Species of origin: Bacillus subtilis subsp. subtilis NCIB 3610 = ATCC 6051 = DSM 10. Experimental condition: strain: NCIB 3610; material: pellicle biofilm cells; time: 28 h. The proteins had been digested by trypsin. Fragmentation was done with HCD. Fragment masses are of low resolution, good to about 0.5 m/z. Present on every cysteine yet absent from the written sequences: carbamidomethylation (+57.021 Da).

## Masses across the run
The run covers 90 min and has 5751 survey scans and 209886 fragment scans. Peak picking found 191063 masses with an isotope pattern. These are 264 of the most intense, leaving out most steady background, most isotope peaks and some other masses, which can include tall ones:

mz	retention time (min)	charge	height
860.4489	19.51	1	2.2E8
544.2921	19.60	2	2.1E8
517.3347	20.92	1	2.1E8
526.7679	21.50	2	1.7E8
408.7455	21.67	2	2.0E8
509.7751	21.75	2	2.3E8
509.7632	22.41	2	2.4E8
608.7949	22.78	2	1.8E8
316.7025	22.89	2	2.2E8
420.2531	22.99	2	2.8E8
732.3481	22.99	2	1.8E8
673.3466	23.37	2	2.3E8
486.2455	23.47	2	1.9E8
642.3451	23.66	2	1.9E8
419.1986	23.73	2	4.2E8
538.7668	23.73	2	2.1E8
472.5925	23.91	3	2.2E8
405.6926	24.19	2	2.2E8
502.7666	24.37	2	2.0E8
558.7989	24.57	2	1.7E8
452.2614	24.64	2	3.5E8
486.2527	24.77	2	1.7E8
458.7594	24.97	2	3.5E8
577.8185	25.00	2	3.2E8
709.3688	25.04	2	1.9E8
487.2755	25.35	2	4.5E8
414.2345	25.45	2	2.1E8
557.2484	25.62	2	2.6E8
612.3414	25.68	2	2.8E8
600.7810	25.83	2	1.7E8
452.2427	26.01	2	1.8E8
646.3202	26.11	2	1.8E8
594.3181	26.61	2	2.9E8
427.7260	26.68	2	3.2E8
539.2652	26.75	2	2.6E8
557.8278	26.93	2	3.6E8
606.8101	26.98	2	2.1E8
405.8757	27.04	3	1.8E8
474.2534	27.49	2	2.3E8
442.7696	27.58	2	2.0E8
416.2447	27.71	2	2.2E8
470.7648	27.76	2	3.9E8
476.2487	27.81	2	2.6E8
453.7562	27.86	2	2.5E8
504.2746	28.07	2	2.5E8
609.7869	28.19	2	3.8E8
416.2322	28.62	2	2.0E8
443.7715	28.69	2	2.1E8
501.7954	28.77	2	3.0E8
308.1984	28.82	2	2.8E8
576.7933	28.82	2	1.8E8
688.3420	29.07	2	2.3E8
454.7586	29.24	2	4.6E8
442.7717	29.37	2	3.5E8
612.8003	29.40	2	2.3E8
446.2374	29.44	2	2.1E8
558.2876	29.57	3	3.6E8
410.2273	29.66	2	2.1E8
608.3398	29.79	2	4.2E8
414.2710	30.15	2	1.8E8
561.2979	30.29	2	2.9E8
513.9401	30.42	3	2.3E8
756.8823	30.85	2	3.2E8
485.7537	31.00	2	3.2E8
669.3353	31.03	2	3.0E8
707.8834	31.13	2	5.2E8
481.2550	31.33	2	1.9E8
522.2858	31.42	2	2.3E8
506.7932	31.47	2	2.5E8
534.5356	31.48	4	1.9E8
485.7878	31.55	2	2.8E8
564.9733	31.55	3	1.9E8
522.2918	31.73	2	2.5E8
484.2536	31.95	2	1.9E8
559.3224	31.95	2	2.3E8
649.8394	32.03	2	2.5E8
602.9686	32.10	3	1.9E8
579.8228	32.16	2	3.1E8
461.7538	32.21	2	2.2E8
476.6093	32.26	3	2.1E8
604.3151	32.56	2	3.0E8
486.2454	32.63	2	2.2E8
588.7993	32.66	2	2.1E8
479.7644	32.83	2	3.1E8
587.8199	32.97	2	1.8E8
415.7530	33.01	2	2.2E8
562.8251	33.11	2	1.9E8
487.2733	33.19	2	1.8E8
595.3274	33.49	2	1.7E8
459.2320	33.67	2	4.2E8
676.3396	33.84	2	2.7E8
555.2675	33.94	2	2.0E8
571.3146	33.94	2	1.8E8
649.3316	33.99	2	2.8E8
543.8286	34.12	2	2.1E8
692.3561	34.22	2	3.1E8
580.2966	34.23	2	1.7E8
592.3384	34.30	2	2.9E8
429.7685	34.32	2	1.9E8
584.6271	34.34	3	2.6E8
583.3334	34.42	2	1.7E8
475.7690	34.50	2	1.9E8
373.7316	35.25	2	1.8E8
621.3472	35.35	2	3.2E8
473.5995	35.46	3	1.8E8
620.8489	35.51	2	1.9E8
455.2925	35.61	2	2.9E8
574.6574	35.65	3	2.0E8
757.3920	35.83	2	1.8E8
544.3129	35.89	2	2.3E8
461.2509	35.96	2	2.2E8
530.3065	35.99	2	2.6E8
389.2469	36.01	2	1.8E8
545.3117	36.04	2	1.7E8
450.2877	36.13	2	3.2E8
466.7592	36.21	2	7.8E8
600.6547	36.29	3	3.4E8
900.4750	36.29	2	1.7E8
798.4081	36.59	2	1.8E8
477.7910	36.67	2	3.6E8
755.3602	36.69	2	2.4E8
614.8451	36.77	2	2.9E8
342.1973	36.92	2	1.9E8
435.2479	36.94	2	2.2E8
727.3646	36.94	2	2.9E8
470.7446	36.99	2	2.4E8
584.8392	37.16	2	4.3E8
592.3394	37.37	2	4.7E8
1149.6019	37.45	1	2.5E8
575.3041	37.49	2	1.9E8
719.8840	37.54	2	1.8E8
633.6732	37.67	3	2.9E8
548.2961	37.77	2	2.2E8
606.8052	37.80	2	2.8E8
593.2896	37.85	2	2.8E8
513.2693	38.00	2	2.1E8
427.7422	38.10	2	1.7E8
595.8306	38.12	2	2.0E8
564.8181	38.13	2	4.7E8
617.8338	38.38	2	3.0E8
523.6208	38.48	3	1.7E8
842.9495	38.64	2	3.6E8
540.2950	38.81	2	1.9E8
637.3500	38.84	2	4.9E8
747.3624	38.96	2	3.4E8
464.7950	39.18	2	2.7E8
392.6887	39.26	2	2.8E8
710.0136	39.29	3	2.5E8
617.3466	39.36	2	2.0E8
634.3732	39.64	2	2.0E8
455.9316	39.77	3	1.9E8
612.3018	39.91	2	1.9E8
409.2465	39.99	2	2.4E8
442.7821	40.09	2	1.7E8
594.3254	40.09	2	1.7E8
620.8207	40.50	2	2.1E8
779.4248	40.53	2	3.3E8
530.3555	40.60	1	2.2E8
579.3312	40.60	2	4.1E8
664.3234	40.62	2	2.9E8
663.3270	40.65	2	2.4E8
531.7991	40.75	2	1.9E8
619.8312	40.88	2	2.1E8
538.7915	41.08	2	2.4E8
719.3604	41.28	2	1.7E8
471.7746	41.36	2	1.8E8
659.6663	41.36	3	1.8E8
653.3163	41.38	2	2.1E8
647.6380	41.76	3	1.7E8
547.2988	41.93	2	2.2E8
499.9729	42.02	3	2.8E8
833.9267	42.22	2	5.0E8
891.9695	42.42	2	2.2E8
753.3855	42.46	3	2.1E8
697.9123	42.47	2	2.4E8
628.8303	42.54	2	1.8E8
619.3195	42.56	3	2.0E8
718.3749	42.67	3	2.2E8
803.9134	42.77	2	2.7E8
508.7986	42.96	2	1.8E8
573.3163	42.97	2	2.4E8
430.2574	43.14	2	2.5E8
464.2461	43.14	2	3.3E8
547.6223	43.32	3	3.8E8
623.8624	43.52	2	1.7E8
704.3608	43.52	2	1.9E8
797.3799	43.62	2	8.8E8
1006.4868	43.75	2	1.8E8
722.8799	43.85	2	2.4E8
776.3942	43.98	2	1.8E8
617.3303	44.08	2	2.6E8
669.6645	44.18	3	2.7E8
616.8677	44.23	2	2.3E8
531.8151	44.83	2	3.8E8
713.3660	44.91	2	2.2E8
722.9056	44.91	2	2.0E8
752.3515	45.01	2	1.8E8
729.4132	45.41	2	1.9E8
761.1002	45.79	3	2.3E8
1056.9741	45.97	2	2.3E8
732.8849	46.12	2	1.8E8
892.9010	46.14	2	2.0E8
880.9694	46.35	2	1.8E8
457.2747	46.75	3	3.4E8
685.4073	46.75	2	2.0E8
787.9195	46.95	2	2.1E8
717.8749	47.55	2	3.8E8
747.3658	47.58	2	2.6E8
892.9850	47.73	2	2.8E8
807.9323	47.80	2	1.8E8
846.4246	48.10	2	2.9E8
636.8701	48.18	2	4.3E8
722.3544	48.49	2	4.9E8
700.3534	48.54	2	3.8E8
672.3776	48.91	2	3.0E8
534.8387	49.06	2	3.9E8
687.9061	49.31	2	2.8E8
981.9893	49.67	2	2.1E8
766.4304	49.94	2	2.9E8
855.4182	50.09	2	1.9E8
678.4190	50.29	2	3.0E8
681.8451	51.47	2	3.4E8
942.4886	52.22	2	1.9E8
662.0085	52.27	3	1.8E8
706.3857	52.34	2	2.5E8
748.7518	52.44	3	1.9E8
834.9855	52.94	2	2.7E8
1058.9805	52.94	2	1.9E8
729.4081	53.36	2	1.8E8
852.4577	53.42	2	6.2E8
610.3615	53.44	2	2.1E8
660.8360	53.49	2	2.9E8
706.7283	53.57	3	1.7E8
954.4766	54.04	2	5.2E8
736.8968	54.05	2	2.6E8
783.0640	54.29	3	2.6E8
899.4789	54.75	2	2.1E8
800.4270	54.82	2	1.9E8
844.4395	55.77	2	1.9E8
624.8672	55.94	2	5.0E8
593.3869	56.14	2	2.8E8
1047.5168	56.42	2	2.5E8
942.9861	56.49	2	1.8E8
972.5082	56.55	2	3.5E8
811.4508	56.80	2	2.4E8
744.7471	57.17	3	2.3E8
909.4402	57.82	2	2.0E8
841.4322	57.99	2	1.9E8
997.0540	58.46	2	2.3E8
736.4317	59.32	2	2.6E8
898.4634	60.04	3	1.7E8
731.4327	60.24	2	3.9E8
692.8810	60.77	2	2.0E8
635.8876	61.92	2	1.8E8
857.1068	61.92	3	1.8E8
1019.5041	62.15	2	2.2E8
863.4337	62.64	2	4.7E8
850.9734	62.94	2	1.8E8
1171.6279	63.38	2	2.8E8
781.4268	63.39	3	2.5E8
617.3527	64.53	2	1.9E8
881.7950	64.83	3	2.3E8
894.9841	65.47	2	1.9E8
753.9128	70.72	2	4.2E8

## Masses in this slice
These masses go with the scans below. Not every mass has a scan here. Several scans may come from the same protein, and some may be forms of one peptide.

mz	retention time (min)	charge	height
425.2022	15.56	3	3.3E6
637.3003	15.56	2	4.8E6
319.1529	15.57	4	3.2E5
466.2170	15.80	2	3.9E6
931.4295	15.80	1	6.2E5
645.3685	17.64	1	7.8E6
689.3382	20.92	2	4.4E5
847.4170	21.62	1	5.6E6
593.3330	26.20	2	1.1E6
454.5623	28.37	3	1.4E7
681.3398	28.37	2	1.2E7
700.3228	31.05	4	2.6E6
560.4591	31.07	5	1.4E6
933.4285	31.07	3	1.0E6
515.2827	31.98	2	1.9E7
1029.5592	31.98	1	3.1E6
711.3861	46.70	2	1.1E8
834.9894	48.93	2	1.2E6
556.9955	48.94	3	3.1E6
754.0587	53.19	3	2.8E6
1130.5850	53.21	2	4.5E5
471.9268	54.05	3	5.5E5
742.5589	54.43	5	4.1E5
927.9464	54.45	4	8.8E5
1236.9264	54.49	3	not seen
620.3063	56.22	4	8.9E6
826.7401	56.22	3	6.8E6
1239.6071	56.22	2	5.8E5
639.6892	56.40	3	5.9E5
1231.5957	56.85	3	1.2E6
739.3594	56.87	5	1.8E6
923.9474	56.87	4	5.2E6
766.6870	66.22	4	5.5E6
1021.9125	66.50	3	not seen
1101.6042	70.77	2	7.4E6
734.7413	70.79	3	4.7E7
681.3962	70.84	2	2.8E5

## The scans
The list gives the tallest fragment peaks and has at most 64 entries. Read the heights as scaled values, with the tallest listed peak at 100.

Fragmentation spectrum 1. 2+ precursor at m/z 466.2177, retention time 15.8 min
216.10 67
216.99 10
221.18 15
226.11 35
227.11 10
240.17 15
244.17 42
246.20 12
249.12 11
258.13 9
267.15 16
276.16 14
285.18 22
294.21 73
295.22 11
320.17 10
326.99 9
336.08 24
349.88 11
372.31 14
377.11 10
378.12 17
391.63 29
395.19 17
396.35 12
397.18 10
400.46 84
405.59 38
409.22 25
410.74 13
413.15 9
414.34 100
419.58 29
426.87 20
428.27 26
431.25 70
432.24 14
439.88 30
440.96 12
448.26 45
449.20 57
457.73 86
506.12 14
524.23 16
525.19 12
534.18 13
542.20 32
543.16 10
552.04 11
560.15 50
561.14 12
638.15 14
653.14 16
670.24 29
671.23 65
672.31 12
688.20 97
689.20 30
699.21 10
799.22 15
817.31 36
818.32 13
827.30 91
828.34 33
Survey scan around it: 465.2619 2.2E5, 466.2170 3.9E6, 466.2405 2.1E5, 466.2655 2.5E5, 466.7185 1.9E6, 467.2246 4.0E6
Possible identities:
1. NEQEHFK (very high, 99%)
Peak labels:
216.10: a(2)
226.11: b(2)-18
244.17: b(2)
276.16: y(2)-18
294.21: y(2)
372.31: b(3)
409.22: y(6)^2
413.15: y(3)-18
431.25: y(3)
432.24: y(3) M+1
560.15: y(4)
561.14: y(4) M+1
638.15: b(5)
688.20: y(5)
689.20: y(5) M+1
817.31: y(6)
818.32: y(6) M+1

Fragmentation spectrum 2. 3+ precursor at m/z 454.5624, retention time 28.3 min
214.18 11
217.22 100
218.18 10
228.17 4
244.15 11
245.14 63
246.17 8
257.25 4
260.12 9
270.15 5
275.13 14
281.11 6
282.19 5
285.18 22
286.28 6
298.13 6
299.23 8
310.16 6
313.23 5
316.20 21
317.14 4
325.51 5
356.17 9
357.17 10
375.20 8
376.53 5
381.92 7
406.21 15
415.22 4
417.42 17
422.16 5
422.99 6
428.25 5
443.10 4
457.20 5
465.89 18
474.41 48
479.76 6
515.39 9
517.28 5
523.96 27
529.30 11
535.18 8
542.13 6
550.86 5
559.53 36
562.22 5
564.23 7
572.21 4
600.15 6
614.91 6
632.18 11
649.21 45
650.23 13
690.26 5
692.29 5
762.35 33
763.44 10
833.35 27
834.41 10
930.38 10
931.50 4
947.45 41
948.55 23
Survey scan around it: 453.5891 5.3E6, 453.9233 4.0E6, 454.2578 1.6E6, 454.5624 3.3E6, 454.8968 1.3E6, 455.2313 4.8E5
Possible identities:
1. DEAVNALNEMKK (very high, 99%)
Peak labels:
217.22: a(2)
245.14: b(2)
257.25: y(2)-18
275.13: y(2)
298.13: b(3)-18
316.20: b(3)
357.17: b(7)^2
381.92: y(6)^2
406.21: y(3)
415.22: b(4)
417.42: y(7)^2
474.41: y(8)^2
517.28: y(4)-18
523.96: y(9)^2
529.30: b(5)
535.18: y(4)
559.53: y(10)^2
600.15: b(6)
632.18: y(5)-17
649.21: y(5)
650.23: y(5) M+1
762.35: y(6)
763.44: y(6) M+1
833.35: y(7)
834.41: y(7) M+1
930.38: y(8)-17
931.50: y(8)-17 M+1
947.45: y(8)
948.55: y(8) M+1

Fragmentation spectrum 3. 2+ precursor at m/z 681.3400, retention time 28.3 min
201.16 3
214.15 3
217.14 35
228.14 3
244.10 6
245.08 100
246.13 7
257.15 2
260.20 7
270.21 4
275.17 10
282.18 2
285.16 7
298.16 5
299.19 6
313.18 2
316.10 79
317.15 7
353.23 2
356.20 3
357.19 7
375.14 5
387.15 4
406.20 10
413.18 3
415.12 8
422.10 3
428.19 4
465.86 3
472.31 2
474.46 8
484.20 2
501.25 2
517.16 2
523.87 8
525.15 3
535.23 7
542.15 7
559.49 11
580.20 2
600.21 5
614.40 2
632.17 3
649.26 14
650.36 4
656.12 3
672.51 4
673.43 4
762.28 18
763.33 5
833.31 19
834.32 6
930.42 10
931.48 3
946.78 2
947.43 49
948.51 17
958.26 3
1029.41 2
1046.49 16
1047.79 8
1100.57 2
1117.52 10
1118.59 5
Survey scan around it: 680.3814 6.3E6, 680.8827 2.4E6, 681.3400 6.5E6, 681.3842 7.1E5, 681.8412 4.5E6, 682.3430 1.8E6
The same neutral mass as scan 2, at another charge and at about the same time. Shared peaks include that scan's y(2), y(3), y(4), y(5), y(6), y(7), y(8) and y(10)^2.
Possible identities:
1. DEAVNALNEMKK (very high, 99%)
Peak labels:
217.14: a(2)
245.08: b(2)
257.15: y(2)-18
275.17: y(2)
298.16: b(3)-18
316.10: b(3)
387.15: a(4)
406.20: y(3)
415.12: b(4)
501.25: a(5)
517.16: y(4)-18
535.23: y(4)
559.49: y(10)^2
600.21: b(6)
632.17: y(5)-17
649.26: y(5)
650.36: y(5) M+1
762.28: y(6)
763.33: y(6) M+1
833.31: y(7)
834.32: y(7) M+1
930.42: y(8)-17
931.48: y(8)-17 M+1
947.43: y(8)
948.51: y(8) M+1
1046.49: y(9)
1100.57: y(10)-17
1117.52: y(10)
1118.59: y(10) M+1

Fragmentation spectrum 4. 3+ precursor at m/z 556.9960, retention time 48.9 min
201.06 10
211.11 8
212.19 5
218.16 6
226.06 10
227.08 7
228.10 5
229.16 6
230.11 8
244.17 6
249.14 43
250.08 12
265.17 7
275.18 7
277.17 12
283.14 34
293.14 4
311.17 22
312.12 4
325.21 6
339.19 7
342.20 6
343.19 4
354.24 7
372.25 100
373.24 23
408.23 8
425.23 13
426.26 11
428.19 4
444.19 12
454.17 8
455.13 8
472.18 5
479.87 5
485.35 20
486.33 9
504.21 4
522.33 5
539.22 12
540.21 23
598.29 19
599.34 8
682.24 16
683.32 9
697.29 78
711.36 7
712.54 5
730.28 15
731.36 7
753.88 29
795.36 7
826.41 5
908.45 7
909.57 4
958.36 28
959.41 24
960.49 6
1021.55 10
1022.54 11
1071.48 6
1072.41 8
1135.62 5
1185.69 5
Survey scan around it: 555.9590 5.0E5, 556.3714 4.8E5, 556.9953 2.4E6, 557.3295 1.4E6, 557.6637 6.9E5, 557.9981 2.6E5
Possible identities:
1. YLARPEIDILIPGAK (very high, 99%)
Peak labels:
201.06: y(2)-17
218.16: y(2)
249.14: a(2)
275.18: y(3)
277.17: b(2)
354.24: y(4)-18
372.25: y(4)
373.24: y(4) M+1
479.87: b(8)^2
485.35: y(5)
504.21: b(4)
598.29: y(6)
599.34: y(6) M+1
697.29: y(13)^2
711.36: y(7)
730.28: b(6)
731.36: b(6) M+1
958.36: b(8)
1071.48: b(9)

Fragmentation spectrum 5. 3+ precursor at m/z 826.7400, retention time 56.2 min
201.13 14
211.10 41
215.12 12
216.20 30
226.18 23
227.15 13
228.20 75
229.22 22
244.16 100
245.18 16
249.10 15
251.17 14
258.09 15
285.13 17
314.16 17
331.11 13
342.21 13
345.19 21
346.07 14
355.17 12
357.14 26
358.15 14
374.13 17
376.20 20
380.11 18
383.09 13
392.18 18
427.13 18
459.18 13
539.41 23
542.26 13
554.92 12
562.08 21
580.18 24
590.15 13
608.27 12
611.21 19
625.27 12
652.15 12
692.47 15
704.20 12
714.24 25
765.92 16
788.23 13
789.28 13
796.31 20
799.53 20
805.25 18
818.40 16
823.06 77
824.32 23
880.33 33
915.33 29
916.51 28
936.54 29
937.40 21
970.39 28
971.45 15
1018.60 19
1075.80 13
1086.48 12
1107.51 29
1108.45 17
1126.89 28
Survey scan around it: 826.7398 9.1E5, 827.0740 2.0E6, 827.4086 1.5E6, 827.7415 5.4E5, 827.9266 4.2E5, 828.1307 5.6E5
Possible identities:
1. LNTDYIDLFYIHFPDEHTPK (very high, 99%)
Peak labels:
211.10: b(2)-17
226.18: y(2)-18
228.20: b(2)
244.16: y(2)
345.19: y(3)
427.13: b(4)-17
611.21: y(5)
692.47: y(11)^2
765.92: y(12)^2
880.33: y(14)^2
936.54: y(15)^2
970.39: y(8)
971.45: y(8) M+1
1075.80: y(17)^2
1107.51: y(9)
1108.45: y(9) M+1

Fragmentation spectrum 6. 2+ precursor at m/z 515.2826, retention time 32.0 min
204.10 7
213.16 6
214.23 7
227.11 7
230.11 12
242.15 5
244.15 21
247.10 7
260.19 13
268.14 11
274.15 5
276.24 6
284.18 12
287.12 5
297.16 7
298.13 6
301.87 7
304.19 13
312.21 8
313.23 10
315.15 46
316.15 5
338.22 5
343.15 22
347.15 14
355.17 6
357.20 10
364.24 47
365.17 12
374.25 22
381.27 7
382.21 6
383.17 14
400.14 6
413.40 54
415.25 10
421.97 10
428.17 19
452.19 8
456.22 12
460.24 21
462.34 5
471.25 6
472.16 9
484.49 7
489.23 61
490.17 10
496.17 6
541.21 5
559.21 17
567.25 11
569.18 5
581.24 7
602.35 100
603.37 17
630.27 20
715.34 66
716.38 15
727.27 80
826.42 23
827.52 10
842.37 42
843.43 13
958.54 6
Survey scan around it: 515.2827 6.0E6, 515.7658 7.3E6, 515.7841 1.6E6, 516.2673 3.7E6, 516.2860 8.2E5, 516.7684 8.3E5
Possible identities:
1. ADQLIDNIK (very high, 99%)
Peak labels:
242.15: y(2)-18
260.19: y(2)
287.12: a(3)
297.16: b(3)-18
315.15: b(3)
357.20: y(3)-17
374.25: y(3)
413.40: y(7)-18^2
428.17: b(4)
471.25: y(4)-18
489.23: y(4)
490.17: y(4) M+1
541.21: b(5)
602.35: y(5)
603.37: y(5) M+1
715.34: y(6)
716.38: y(6) M+1
826.42: y(7)-17
827.52: y(7)-17 M+1
843.43: y(7)
958.54: y(8)

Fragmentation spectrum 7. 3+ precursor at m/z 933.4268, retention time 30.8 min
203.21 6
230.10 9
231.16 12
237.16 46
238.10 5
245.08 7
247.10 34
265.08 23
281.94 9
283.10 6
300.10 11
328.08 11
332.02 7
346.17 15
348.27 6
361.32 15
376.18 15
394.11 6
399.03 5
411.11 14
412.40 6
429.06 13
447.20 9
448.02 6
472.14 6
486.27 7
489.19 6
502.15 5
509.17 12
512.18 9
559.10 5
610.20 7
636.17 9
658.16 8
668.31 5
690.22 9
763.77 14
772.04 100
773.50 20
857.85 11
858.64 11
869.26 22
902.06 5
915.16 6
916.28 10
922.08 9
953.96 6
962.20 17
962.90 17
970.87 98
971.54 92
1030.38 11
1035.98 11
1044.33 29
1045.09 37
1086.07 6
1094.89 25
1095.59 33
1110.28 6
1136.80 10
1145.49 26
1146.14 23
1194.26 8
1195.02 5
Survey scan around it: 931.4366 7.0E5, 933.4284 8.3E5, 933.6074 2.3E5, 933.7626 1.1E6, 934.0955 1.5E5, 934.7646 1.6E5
Possible identities:
1. YTEDTTFPEGDLRNEQEHFKGER (very high, 99%)
Peak labels:
237.16: a(2)
247.10: b(2)-18
265.08: b(2)
361.32: y(3)
376.18: b(3)-18
394.11: b(3)
489.19: y(4)
509.17: b(4)
610.20: b(5)
763.77: b(13)^2
772.04: y(12)^2
773.50: y(6)
857.85: y(14)^2
962.20: y(16)-18^2
970.87: y(16)^2
1030.38: y(8)
1086.07: y(18)-18^2
1136.80: y(19)-18^2
1145.49: y(19)^2
1194.26: y(20)-18^2

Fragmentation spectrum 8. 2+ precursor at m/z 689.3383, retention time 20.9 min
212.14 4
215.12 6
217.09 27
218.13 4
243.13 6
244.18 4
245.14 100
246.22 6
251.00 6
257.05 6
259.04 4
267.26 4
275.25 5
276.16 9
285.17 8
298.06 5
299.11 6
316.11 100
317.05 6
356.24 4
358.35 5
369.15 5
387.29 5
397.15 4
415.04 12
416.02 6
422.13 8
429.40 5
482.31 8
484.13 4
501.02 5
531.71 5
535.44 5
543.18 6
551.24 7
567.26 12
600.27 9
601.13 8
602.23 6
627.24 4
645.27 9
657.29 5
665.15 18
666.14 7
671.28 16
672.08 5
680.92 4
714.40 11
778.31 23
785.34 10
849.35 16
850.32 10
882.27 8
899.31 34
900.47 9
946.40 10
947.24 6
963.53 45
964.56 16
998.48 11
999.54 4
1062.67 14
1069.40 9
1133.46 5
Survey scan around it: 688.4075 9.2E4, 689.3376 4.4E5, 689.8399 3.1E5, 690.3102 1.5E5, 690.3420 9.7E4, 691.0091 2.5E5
Compared with scan 3, the neutral mass is about 16.00 Da heavier. Recurring here: that scan's b(2), b(3), b(4), b(6) and y(2). Shifted by that mass: scan 3's y(3) to 422.13, y(4) to 551.24, y(5) to 665.15, y(6) to 778.31, y(7) to 849.35.
Possible identities:
1. DEAVNALNEM(ox)KK (very high, 99%)
Peak labels:
217.09: a(2)
245.14: b(2)
275.25: y(2)
298.06: b(3)-18
316.11: b(3)
387.29: a(4)
397.15: b(4)-18
415.04: b(4)
422.13: y(3)
482.31: y(8)^2
551.24: y(4)
567.26: y(10)^2
600.27: b(6)
665.15: y(5)
666.14: y(5) M+1
778.31: y(6)
849.35: y(7)
850.32: y(7) M+1
946.40: y(8)-17
947.24: y(8)-17 M+1
963.53: y(8)
964.56: y(8) M+1
1062.67: y(9)
1133.46: y(10)

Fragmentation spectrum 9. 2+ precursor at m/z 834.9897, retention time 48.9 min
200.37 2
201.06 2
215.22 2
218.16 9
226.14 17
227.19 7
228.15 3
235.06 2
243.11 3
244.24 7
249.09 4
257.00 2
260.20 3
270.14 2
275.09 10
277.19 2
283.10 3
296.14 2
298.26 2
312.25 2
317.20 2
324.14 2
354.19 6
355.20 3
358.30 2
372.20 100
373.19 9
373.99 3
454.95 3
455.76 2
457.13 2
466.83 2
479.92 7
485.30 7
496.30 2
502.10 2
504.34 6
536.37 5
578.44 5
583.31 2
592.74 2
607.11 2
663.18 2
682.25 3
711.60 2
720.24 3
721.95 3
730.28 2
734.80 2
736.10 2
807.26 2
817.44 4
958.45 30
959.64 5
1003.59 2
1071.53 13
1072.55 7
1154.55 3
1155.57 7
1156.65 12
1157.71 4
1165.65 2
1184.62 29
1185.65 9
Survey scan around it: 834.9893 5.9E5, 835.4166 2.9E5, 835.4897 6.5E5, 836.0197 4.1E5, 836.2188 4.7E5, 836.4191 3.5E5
Same neutral mass as scan 4, in a different charge state and at about the same time. The peaks in common include scan 4's b(6), b(8), b(9), y(2), y(3), y(4), y(5) and y(7).
Possible identities:
1. YLARPEIDILIPGAK (very high, 99%)
Peak labels:
201.06: y(2)-17
218.16: y(2)
249.09: a(2)
275.09: y(3)
277.19: b(2)
354.19: y(4)-18
372.20: y(4)
373.19: y(4) M+1
485.30: y(5)
504.34: b(4)
711.60: y(7)
730.28: b(6)
958.45: b(8)
959.64: b(8) M+1
1071.53: b(9)
1072.55: b(9) M+1
1156.65: a(10)
1165.65: y(11)
1184.62: b(10)
1185.65: b(10) M+1

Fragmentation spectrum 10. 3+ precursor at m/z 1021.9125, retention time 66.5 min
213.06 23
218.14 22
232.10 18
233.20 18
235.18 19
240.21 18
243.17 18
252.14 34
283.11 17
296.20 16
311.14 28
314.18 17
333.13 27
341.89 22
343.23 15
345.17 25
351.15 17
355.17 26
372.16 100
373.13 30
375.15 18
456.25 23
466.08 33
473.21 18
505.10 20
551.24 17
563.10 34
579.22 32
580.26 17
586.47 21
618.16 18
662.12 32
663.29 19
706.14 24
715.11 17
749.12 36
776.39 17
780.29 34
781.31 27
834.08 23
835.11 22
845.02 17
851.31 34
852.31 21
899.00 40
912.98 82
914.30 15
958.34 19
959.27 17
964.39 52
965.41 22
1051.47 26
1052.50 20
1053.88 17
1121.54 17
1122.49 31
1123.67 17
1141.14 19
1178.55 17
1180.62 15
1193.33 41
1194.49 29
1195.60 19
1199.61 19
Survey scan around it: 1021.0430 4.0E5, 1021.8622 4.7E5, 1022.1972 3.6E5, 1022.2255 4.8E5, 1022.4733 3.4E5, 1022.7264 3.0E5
Possible identities:
1. HNVDIPHIVLAWYLARPEIDILIPGAK (high, 90%)
Peak labels:
218.14: y(2)
243.17: y(5)^2
252.14: b(2)
333.13: b(3)-18
351.15: b(3)
355.17: y(4)-17
372.16: y(4)
373.13: y(4) M+1
466.08: b(4)
579.22: b(5)
780.29: b(13)^2
1051.47: y(10)-17
1052.50: y(10)-17 M+1
1121.54: b(10)-17

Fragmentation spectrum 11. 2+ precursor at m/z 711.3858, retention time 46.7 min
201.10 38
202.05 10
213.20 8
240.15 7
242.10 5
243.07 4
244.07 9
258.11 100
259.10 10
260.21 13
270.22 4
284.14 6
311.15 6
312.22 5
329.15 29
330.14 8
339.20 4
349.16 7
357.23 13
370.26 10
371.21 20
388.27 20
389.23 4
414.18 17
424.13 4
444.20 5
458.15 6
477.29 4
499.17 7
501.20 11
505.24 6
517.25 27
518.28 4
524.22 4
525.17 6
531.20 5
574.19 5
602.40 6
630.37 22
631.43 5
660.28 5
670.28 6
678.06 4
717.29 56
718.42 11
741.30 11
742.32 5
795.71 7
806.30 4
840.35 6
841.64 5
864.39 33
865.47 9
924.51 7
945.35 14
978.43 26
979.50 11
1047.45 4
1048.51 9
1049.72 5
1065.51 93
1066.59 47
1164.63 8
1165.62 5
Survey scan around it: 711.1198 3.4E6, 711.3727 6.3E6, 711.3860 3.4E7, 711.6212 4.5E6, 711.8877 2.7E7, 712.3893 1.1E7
Possible identities:
1. SIGVSNFSLEQLK (very high, 99%)
Peak labels:
201.10: b(2)
240.15: b(3)-18
242.10: y(2)-18
258.11: b(3)
260.21: y(2)
329.15: a(4)
339.20: b(4)-18
357.23: b(4)
370.26: y(3)-18
371.21: y(3)-17
388.27: y(3)
389.23: y(3) M+1
444.20: b(5)
499.17: y(4)-18
517.25: y(4)
518.28: y(4) M+1
630.37: y(5)
631.43: y(5) M+1
717.29: y(6)
718.42: y(6) M+1
864.39: y(7)
865.47: y(7) M+1
978.43: y(8)
979.50: y(8) M+1
1047.45: y(9)-18
1048.51: y(9)-17
1065.51: y(9)
1066.59: y(9) M+1
1164.63: y(10)
1165.62: y(10) M+1

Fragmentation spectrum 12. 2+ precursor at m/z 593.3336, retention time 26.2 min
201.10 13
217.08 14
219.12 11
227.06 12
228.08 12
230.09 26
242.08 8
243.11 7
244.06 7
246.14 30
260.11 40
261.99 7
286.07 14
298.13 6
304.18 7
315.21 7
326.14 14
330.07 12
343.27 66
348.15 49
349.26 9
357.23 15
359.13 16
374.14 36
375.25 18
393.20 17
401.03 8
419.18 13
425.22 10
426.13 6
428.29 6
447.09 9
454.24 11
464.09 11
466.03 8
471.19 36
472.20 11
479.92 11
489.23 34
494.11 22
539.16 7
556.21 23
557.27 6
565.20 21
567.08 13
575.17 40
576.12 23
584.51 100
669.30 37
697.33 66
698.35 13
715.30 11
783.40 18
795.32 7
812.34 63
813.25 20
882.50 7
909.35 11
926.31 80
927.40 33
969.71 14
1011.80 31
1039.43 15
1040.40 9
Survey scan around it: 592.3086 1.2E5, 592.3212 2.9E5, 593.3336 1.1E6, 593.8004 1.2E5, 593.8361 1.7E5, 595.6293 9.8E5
Compared with scan 6, this peptide measures about 156.10 Da heavier. Shared peaks include scan 6's y(2), y(3), y(4) and y(6). Moved by the same mass: scan 6's b(3) to 471.19 (b(4) here), b(5) to 697.33 (b(6) here).
Possible identities:
1. RADQLIDNIK (very high, 99%)
Peak labels:
228.08: b(2)
242.08: y(2)-18
260.11: y(2)
315.21: a(3)
326.14: b(3)-17
343.27: b(3)
357.23: y(3)-17
374.14: y(3)
454.24: b(4)-17
471.19: b(4)
479.92: y(8)^2
489.23: y(4)
556.21: a(5)
584.51: precursor-18^2
697.33: b(6)
715.30: y(6)
795.32: b(7)-17
812.34: b(7)
813.25: b(7) M+1
909.35: b(8)-17
926.31: b(8)
927.40: b(8) M+1
1039.43: b(9)
1040.40: b(9) M+1

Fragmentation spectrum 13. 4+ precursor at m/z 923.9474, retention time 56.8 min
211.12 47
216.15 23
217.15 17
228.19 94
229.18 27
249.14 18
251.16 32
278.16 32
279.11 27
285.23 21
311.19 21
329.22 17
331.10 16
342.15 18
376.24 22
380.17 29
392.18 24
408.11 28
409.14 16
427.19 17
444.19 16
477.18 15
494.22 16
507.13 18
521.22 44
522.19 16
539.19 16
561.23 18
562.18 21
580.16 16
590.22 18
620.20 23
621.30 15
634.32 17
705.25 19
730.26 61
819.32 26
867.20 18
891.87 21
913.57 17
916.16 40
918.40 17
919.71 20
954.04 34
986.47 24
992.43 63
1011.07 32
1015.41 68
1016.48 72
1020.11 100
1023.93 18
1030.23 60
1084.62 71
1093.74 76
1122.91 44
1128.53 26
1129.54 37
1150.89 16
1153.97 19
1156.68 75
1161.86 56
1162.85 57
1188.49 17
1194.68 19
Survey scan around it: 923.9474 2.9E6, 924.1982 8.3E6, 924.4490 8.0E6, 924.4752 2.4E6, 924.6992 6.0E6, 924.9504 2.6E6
Possible identities:
1. LNTDYIDLFYIHFPDEHTPKDEAVNALNEMK (high, 90%)
Peak labels:
211.12: b(2)-17
228.19: b(2)
278.16: y(2)
311.19: b(3)-18
329.22: b(3)
427.19: b(4)-17
444.19: b(4)
521.22: y(4)
522.19: y(4) M+1
590.22: b(5)-17
634.32: y(5)
705.25: y(6)
819.32: y(7)
913.57: y(16)^2
916.16: y(23)^3
918.40: y(8)
919.71: precursor-18^4
1161.86: y(20)^2

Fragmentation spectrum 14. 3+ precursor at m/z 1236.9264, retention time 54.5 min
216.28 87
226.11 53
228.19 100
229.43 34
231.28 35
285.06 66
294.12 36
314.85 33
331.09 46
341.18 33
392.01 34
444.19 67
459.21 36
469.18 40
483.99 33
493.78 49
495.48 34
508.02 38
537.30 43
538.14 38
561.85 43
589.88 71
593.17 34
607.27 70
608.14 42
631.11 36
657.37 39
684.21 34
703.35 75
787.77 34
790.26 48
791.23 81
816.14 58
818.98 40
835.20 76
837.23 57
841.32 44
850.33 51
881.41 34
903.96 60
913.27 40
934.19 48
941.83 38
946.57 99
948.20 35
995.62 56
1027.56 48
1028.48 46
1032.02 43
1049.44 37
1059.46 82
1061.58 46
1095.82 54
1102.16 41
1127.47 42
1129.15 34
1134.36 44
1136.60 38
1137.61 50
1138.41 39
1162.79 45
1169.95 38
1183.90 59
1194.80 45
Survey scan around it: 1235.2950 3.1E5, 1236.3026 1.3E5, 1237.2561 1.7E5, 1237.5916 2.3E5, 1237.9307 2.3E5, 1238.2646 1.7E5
Against scan 13, this peptide measures about 16.00 Da heavier. Recurring here: scan 13's b(2) and b(4). Moved by the same mass, divided by the ion's charge: scan 13's y(2) to 294.12, y(4) to 537.30, y(20)^2 to 1169.95.
Possible identities:
1. LNTDYIDLFYIHFPDEHTPKDEAVNALNEM(ox)K (high, 90%)
Peak labels:
228.19: b(2)
294.12: y(2)
444.19: b(4)
537.30: y(4)
607.27: b(5)
835.20: y(7) or b(7)
1027.56: y(18)^2
1134.36: y(10)
1169.95: y(20)^2

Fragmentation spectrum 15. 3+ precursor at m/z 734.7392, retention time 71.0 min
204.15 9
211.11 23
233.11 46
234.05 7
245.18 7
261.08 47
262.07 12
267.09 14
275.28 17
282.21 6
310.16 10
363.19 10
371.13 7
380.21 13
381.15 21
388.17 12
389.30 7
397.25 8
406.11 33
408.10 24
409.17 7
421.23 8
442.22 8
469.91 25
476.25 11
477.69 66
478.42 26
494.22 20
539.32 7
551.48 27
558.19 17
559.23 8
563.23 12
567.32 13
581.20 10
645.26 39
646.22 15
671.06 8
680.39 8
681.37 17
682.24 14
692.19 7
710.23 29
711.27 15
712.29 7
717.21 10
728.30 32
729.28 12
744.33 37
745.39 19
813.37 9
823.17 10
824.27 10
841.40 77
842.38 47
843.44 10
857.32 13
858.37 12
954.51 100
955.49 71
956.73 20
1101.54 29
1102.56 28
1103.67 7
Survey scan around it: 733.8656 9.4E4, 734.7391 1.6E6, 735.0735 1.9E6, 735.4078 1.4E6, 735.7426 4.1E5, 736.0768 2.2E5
Possible identities:
1. EHNISFIPYFPLVSGLLAGK (very high, 99%)
Peak labels:
204.15: y(2)
267.09: b(2)
275.28: y(3)
363.19: b(3)-18
371.13: y(4)-17
381.15: b(3)
388.17: y(4)
421.23: b(7)^2
469.91: b(8)^2
476.25: b(4)-18
477.69: y(10)^2
494.22: b(4)
551.48: y(11)^2 or b(9)^2
558.19: y(6)
559.23: y(6) M+1
563.23: b(5)-18
581.20: b(5)
645.26: y(7)
646.22: y(7) M+1
681.37: y(13)^2
710.23: b(6)-18
728.30: b(6)
729.28: b(6) M+1
744.33: y(8)
745.39: y(8) M+1
813.37: a(7)
823.17: b(14)^2
841.40: b(7)
842.38: b(7) M+1
954.51: y(10)
955.49: y(10) M+1
1101.54: b(9)

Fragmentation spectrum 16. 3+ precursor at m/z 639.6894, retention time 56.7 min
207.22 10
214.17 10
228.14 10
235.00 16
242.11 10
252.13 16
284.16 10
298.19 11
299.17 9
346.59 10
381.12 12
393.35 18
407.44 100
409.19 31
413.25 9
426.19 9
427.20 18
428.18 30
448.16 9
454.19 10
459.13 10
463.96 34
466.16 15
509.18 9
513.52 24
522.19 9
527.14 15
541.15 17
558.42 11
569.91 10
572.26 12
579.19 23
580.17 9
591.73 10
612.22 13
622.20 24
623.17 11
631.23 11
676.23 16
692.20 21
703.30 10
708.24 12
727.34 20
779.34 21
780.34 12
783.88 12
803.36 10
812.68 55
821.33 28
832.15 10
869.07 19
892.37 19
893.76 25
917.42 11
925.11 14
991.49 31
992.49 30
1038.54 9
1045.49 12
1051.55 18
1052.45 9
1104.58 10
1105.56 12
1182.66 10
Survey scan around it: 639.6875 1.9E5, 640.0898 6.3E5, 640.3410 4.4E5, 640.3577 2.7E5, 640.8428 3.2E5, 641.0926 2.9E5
Against scan 10, the neutral mass is about 1146.67 Da lighter. Recurring here: that scan's b(2), b(4) and b(5).
Possible identities:
1. HNVDIPHIVLAWYLAR (very high, 99%)
Peak labels:
235.00: b(2)-17
252.13: b(2)
407.44: b(7)^2
448.16: b(4)-18
463.96: b(8)^2
466.16: b(4)
522.19: y(4)
569.91: b(10)^2
579.19: b(5)
580.17: b(5) M+1
676.23: b(6)
708.24: y(5)
779.34: y(6)
780.34: y(6) M+1
783.88: y(13)^2
892.37: y(7)
991.49: y(8)
1104.58: y(9)

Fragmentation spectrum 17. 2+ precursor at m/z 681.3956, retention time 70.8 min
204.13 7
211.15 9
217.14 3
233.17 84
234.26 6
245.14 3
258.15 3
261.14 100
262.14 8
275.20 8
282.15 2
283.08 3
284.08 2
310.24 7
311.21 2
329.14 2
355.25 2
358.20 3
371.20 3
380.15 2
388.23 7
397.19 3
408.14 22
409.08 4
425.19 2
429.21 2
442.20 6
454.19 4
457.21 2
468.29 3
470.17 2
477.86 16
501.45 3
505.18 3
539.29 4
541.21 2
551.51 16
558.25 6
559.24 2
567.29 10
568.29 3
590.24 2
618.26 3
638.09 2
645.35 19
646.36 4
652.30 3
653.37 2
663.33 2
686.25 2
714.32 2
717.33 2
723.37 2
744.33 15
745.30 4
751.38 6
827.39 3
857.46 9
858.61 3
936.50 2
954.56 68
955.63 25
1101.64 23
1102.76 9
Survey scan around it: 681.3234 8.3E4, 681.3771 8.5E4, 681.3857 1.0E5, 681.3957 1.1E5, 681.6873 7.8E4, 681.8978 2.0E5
Compared with scan 15, the neutral mass is about 840.42 Da lighter. The peaks in common include scan 15's y(2), y(3), y(4), y(6), y(7), y(8), y(10) and y(10)^2. Shifted by that mass: scan 15's b(9) to 261.14 (b(2) here).
Possible identities:
1. PYFPLVSGLLAGK (very high, 99%)
Peak labels:
204.13: y(2)
233.17: a(2)
258.15: y(3)-17
261.14: b(2)
275.20: y(3)
371.20: y(4)-17
380.15: a(3)
388.23: y(4)
408.14: b(3)
409.08: b(3) M+1
429.21: y(9)^2
477.86: y(10)^2
501.45: y(5)
505.18: b(4)
551.51: y(11)^2
558.25: y(6)
559.24: y(6) M+1
618.26: b(5)
645.35: y(7)
646.36: y(7) M+1
717.33: b(6)
744.33: y(8)
745.30: y(8) M+1
857.46: y(9)
858.61: y(9) M+1
936.50: y(10)-18
954.56: y(10)
955.63: y(10) M+1
1101.64: y(11)
1102.76: y(11) M+1

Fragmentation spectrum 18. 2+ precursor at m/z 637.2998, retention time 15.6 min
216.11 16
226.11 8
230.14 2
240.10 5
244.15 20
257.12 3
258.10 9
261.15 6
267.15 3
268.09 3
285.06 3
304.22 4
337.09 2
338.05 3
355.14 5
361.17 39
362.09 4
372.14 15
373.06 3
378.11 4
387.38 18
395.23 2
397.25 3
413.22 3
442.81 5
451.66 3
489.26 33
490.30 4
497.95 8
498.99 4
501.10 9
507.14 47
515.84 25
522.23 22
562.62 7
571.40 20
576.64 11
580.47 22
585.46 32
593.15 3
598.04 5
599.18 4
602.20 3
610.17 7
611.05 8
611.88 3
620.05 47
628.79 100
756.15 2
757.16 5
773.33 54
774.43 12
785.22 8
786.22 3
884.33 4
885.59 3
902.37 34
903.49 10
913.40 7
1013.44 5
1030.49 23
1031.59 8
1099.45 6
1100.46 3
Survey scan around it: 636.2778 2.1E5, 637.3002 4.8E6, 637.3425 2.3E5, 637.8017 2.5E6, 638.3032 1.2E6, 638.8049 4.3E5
Relative to scan 1, this peptide measures about 342.16 Da heavier. Shared peaks include that scan's b(2) and b(3). Moved by the same mass, divided by the ion's charge: that scan's y(3) to 773.33 (y(6) here), y(4) to 902.37 (y(7) here), y(5) to 1030.49 (y(8) here), y(6)^2 to 580.47 (y(9)^2 here).
Possible identities:
1. NEQEHFKGER (very high, 99%)
Peak labels:
216.11: a(2)
226.11: b(2)-18
244.15: b(2)
304.22: y(2)
355.14: b(3)-17
361.17: y(3)
362.09: y(3) M+1
372.14: b(3)
373.06: b(3) M+1
387.38: y(6)^2
451.66: y(7)^2
489.26: y(4)
490.30: y(4) M+1
501.10: b(4)
515.84: y(8)^2
571.40: y(9)-18^2
580.47: y(9)^2
773.33: y(6)
774.43: y(6) M+1
785.22: b(6)
786.22: b(6) M+1
884.33: y(7)-18
902.37: y(7)
903.49: y(7) M+1
913.40: b(7)
1013.44: y(8)-17
1030.49: y(8)
1031.59: y(8) M+1
1099.45: b(9)
1100.46: b(9) M+1

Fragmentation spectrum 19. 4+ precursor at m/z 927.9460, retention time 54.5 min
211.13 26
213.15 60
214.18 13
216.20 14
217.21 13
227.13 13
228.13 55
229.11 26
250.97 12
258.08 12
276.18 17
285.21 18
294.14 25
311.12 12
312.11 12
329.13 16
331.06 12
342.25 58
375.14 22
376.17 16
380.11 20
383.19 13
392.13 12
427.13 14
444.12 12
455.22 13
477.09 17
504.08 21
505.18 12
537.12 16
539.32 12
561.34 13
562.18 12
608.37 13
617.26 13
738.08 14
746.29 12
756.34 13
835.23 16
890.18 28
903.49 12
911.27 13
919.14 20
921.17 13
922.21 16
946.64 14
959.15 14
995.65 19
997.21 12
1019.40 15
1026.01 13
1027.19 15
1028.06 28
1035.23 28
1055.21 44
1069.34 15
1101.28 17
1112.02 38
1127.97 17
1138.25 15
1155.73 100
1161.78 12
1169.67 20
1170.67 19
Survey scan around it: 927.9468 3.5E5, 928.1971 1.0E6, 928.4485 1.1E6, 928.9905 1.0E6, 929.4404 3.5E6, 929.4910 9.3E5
The same neutral mass as scan 14, at another charge and at about the same time. Shared peaks include scan 14's b(2), b(4), y(2), y(4) and y(20)^2.
Possible identities:
1. LNTDYIDLFYIHFPDEHTPKDEAVNALNEM(ox)K (high, 90%)
Peak labels:
211.13: b(2)-17
228.13: b(2)
276.18: y(2)-18
294.14: y(2)
311.12: b(3)-18
329.13: b(3)
427.13: b(4)-17
444.12: b(4)
537.12: y(4)
738.08: y(13)^2
835.23: b(7) or y(7)
1101.28: y(19)^2
1169.67: y(20)^2

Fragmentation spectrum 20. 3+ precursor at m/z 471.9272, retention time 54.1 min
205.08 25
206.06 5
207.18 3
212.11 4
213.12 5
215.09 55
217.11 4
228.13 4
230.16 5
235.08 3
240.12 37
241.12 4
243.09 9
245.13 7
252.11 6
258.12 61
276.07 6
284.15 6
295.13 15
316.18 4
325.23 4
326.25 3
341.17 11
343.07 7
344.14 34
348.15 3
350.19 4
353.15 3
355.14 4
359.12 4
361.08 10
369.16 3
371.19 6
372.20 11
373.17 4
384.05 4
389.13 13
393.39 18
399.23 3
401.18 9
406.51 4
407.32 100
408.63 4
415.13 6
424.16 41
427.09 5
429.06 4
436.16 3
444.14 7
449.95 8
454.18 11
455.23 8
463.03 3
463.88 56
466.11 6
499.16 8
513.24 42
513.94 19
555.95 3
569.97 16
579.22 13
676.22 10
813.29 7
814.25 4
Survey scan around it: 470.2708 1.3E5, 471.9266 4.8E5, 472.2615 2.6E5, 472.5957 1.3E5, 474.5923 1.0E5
Relative to scan 16, this peptide measures about 503.29 Da lighter. Recurring here: that scan's b(2), b(5), b(6), b(7)^2, b(8)^2 and b(10)^2. Shifted by that mass: that scan's y(5) to 205.08 (y(1) here), y(6) to 276.07 (y(2) here), y(7) to 389.13 (y(3) here).
Possible identities:
1. HNVDIPHIVLAW (very high, 99%)
Peak labels:
205.08: y(1)
252.11: b(2)
258.12: y(2)-18
276.07: y(2)
389.13: y(3)
407.32: b(7)^2
463.88: b(8)^2
513.24: b(9)^2
569.97: b(10)^2
579.22: b(5)
676.22: b(6)
813.29: b(7)
814.25: b(7) M+1

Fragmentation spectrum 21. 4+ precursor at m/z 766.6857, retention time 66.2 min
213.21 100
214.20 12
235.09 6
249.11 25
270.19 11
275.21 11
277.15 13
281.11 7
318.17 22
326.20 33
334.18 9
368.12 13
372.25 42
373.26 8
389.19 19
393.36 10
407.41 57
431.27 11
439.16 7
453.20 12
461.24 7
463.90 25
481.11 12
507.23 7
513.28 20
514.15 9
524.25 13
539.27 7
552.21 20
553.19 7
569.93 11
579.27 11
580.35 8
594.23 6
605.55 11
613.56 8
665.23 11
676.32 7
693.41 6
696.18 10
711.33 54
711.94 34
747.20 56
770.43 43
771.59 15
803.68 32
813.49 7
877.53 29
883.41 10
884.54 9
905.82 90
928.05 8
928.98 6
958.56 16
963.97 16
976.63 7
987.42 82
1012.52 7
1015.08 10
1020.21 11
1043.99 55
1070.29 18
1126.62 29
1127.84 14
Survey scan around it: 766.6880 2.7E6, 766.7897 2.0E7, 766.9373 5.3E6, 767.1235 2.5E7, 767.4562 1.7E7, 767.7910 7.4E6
Compared with scan 16, this peptide measures about 1146.67 Da heavier. Recurring here: that scan's b(5), b(6), b(7)^2, b(8)^2 and b(10)^2.
Possible identities:
1. HNVDIPHIVLAWYLARPEIDILIPGAK (high, 90%)
Peak labels:
235.09: b(2)-17
275.21: y(3)
334.18: b(3)-17
372.25: y(4)
373.26: y(4) M+1
407.41: b(7)^2
463.90: b(8)^2
513.28: b(9)^2
569.93: b(10)^2
579.27: b(5)
605.55: b(11)^2
676.32: b(6)
693.41: y(7)-18
711.33: y(7)
747.20: b(19)^3
813.49: b(7)
928.05: y(16)^2
963.97: y(17)^2
1020.21: y(18)^2
1126.62: y(20)^2

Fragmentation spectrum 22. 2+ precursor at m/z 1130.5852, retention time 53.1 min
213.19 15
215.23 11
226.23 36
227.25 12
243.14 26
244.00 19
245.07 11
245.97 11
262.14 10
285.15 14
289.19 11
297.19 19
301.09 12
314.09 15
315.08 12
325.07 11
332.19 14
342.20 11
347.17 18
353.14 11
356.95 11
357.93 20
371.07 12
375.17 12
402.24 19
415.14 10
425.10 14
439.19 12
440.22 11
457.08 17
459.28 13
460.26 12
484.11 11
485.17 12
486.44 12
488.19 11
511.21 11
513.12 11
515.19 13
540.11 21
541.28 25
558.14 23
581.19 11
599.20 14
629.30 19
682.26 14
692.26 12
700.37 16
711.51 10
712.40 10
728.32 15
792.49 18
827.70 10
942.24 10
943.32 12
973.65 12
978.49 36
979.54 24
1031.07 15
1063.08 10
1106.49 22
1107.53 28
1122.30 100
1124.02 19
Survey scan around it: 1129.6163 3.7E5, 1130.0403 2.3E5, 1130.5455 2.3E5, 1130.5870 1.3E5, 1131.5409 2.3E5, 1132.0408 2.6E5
Possible identities:
1. EANKDGLVDVLQGEYNLLNR (very high, 98%)
Peak labels:
289.19: y(2)
315.08: b(3)
402.24: y(3)
415.14: a(4)
425.10: b(4)-18
515.19: y(4)
540.11: b(5)-18
541.28: b(5)-17
558.14: b(5)
629.30: y(5)
700.37: a(7)
728.32: b(7)
792.49: y(6)
973.65: y(17)^2
978.49: y(8)
979.54: y(8) M+1
1106.49: y(9)

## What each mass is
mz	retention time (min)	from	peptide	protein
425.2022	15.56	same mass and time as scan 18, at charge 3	NEQEHFKGER	iolS
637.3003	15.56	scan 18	NEQEHFKGER	iolS
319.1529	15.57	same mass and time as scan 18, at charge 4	NEQEHFKGER	iolS
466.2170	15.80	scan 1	NEQEHFK	iolS
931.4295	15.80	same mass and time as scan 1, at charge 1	NEQEHFK	iolS
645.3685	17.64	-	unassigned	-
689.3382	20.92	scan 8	DEAVNALNEM(ox)KK	iolS
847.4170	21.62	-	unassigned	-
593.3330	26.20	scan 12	RADQLIDNIK	iolS
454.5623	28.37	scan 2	DEAVNALNEMKK	iolS
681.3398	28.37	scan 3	DEAVNALNEMKK	iolS
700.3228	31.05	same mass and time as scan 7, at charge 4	YTEDTTFPEGDLRNEQEHFKGER	iolS
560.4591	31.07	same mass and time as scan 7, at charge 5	YTEDTTFPEGDLRNEQEHFKGER	iolS
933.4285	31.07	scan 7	YTEDTTFPEGDLRNEQEHFKGER	iolS
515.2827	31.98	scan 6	ADQLIDNIK	iolS
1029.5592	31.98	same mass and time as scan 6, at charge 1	ADQLIDNIK	iolS
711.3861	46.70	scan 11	SIGVSNFSLEQLK	iolS
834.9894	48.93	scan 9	YLARPEIDILIPGAK	iolS
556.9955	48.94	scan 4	YLARPEIDILIPGAK	iolS
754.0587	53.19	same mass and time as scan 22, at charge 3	EANKDGLVDVLQGEYNLLNR	iolS
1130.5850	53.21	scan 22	EANKDGLVDVLQGEYNLLNR	iolS
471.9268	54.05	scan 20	HNVDIPHIVLAW	iolS
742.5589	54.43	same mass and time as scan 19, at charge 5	LNTDYIDLFYIHFPDEHTPKDEAVNALNEM(ox)K	iolS
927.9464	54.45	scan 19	LNTDYIDLFYIHFPDEHTPKDEAVNALNEM(ox)K	iolS
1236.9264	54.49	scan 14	LNTDYIDLFYIHFPDEHTPKDEAVNALNEM(ox)K	iolS
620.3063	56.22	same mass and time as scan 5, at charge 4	LNTDYIDLFYIHFPDEHTPK	iolS
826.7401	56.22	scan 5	LNTDYIDLFYIHFPDEHTPK	iolS
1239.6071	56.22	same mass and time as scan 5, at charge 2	LNTDYIDLFYIHFPDEHTPK	iolS
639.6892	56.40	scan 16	HNVDIPHIVLAWYLAR	iolS
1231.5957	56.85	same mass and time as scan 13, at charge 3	LNTDYIDLFYIHFPDEHTPKDEAVNALNEMK	iolS
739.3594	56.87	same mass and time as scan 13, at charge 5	LNTDYIDLFYIHFPDEHTPKDEAVNALNEMK	iolS
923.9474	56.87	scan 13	LNTDYIDLFYIHFPDEHTPKDEAVNALNEMK	iolS
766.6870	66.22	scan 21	HNVDIPHIVLAWYLARPEIDILIPGAK	iolS
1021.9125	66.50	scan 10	HNVDIPHIVLAWYLARPEIDILIPGAK	iolS
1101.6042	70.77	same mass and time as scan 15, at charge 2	EHNISFIPYFPLVSGLLAGK	iolS
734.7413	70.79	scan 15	EHNISFIPYFPLVSGLLAGK	iolS
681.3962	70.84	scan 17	PYFPLVSGLLAGK	iolS

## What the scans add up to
- Scans 1, 2, 3, 4, 5, 6, 7, 8, 9, 10, 11, 12, 13, 14, 15, 16, 17, 18, 19, 20, 21 and 22: 16 peptides of Aldo-keto reductase IolS (iolS, P46336). These scans cover residues 114-145, 151-183, 195-237 and 255-291 of its 310 residues.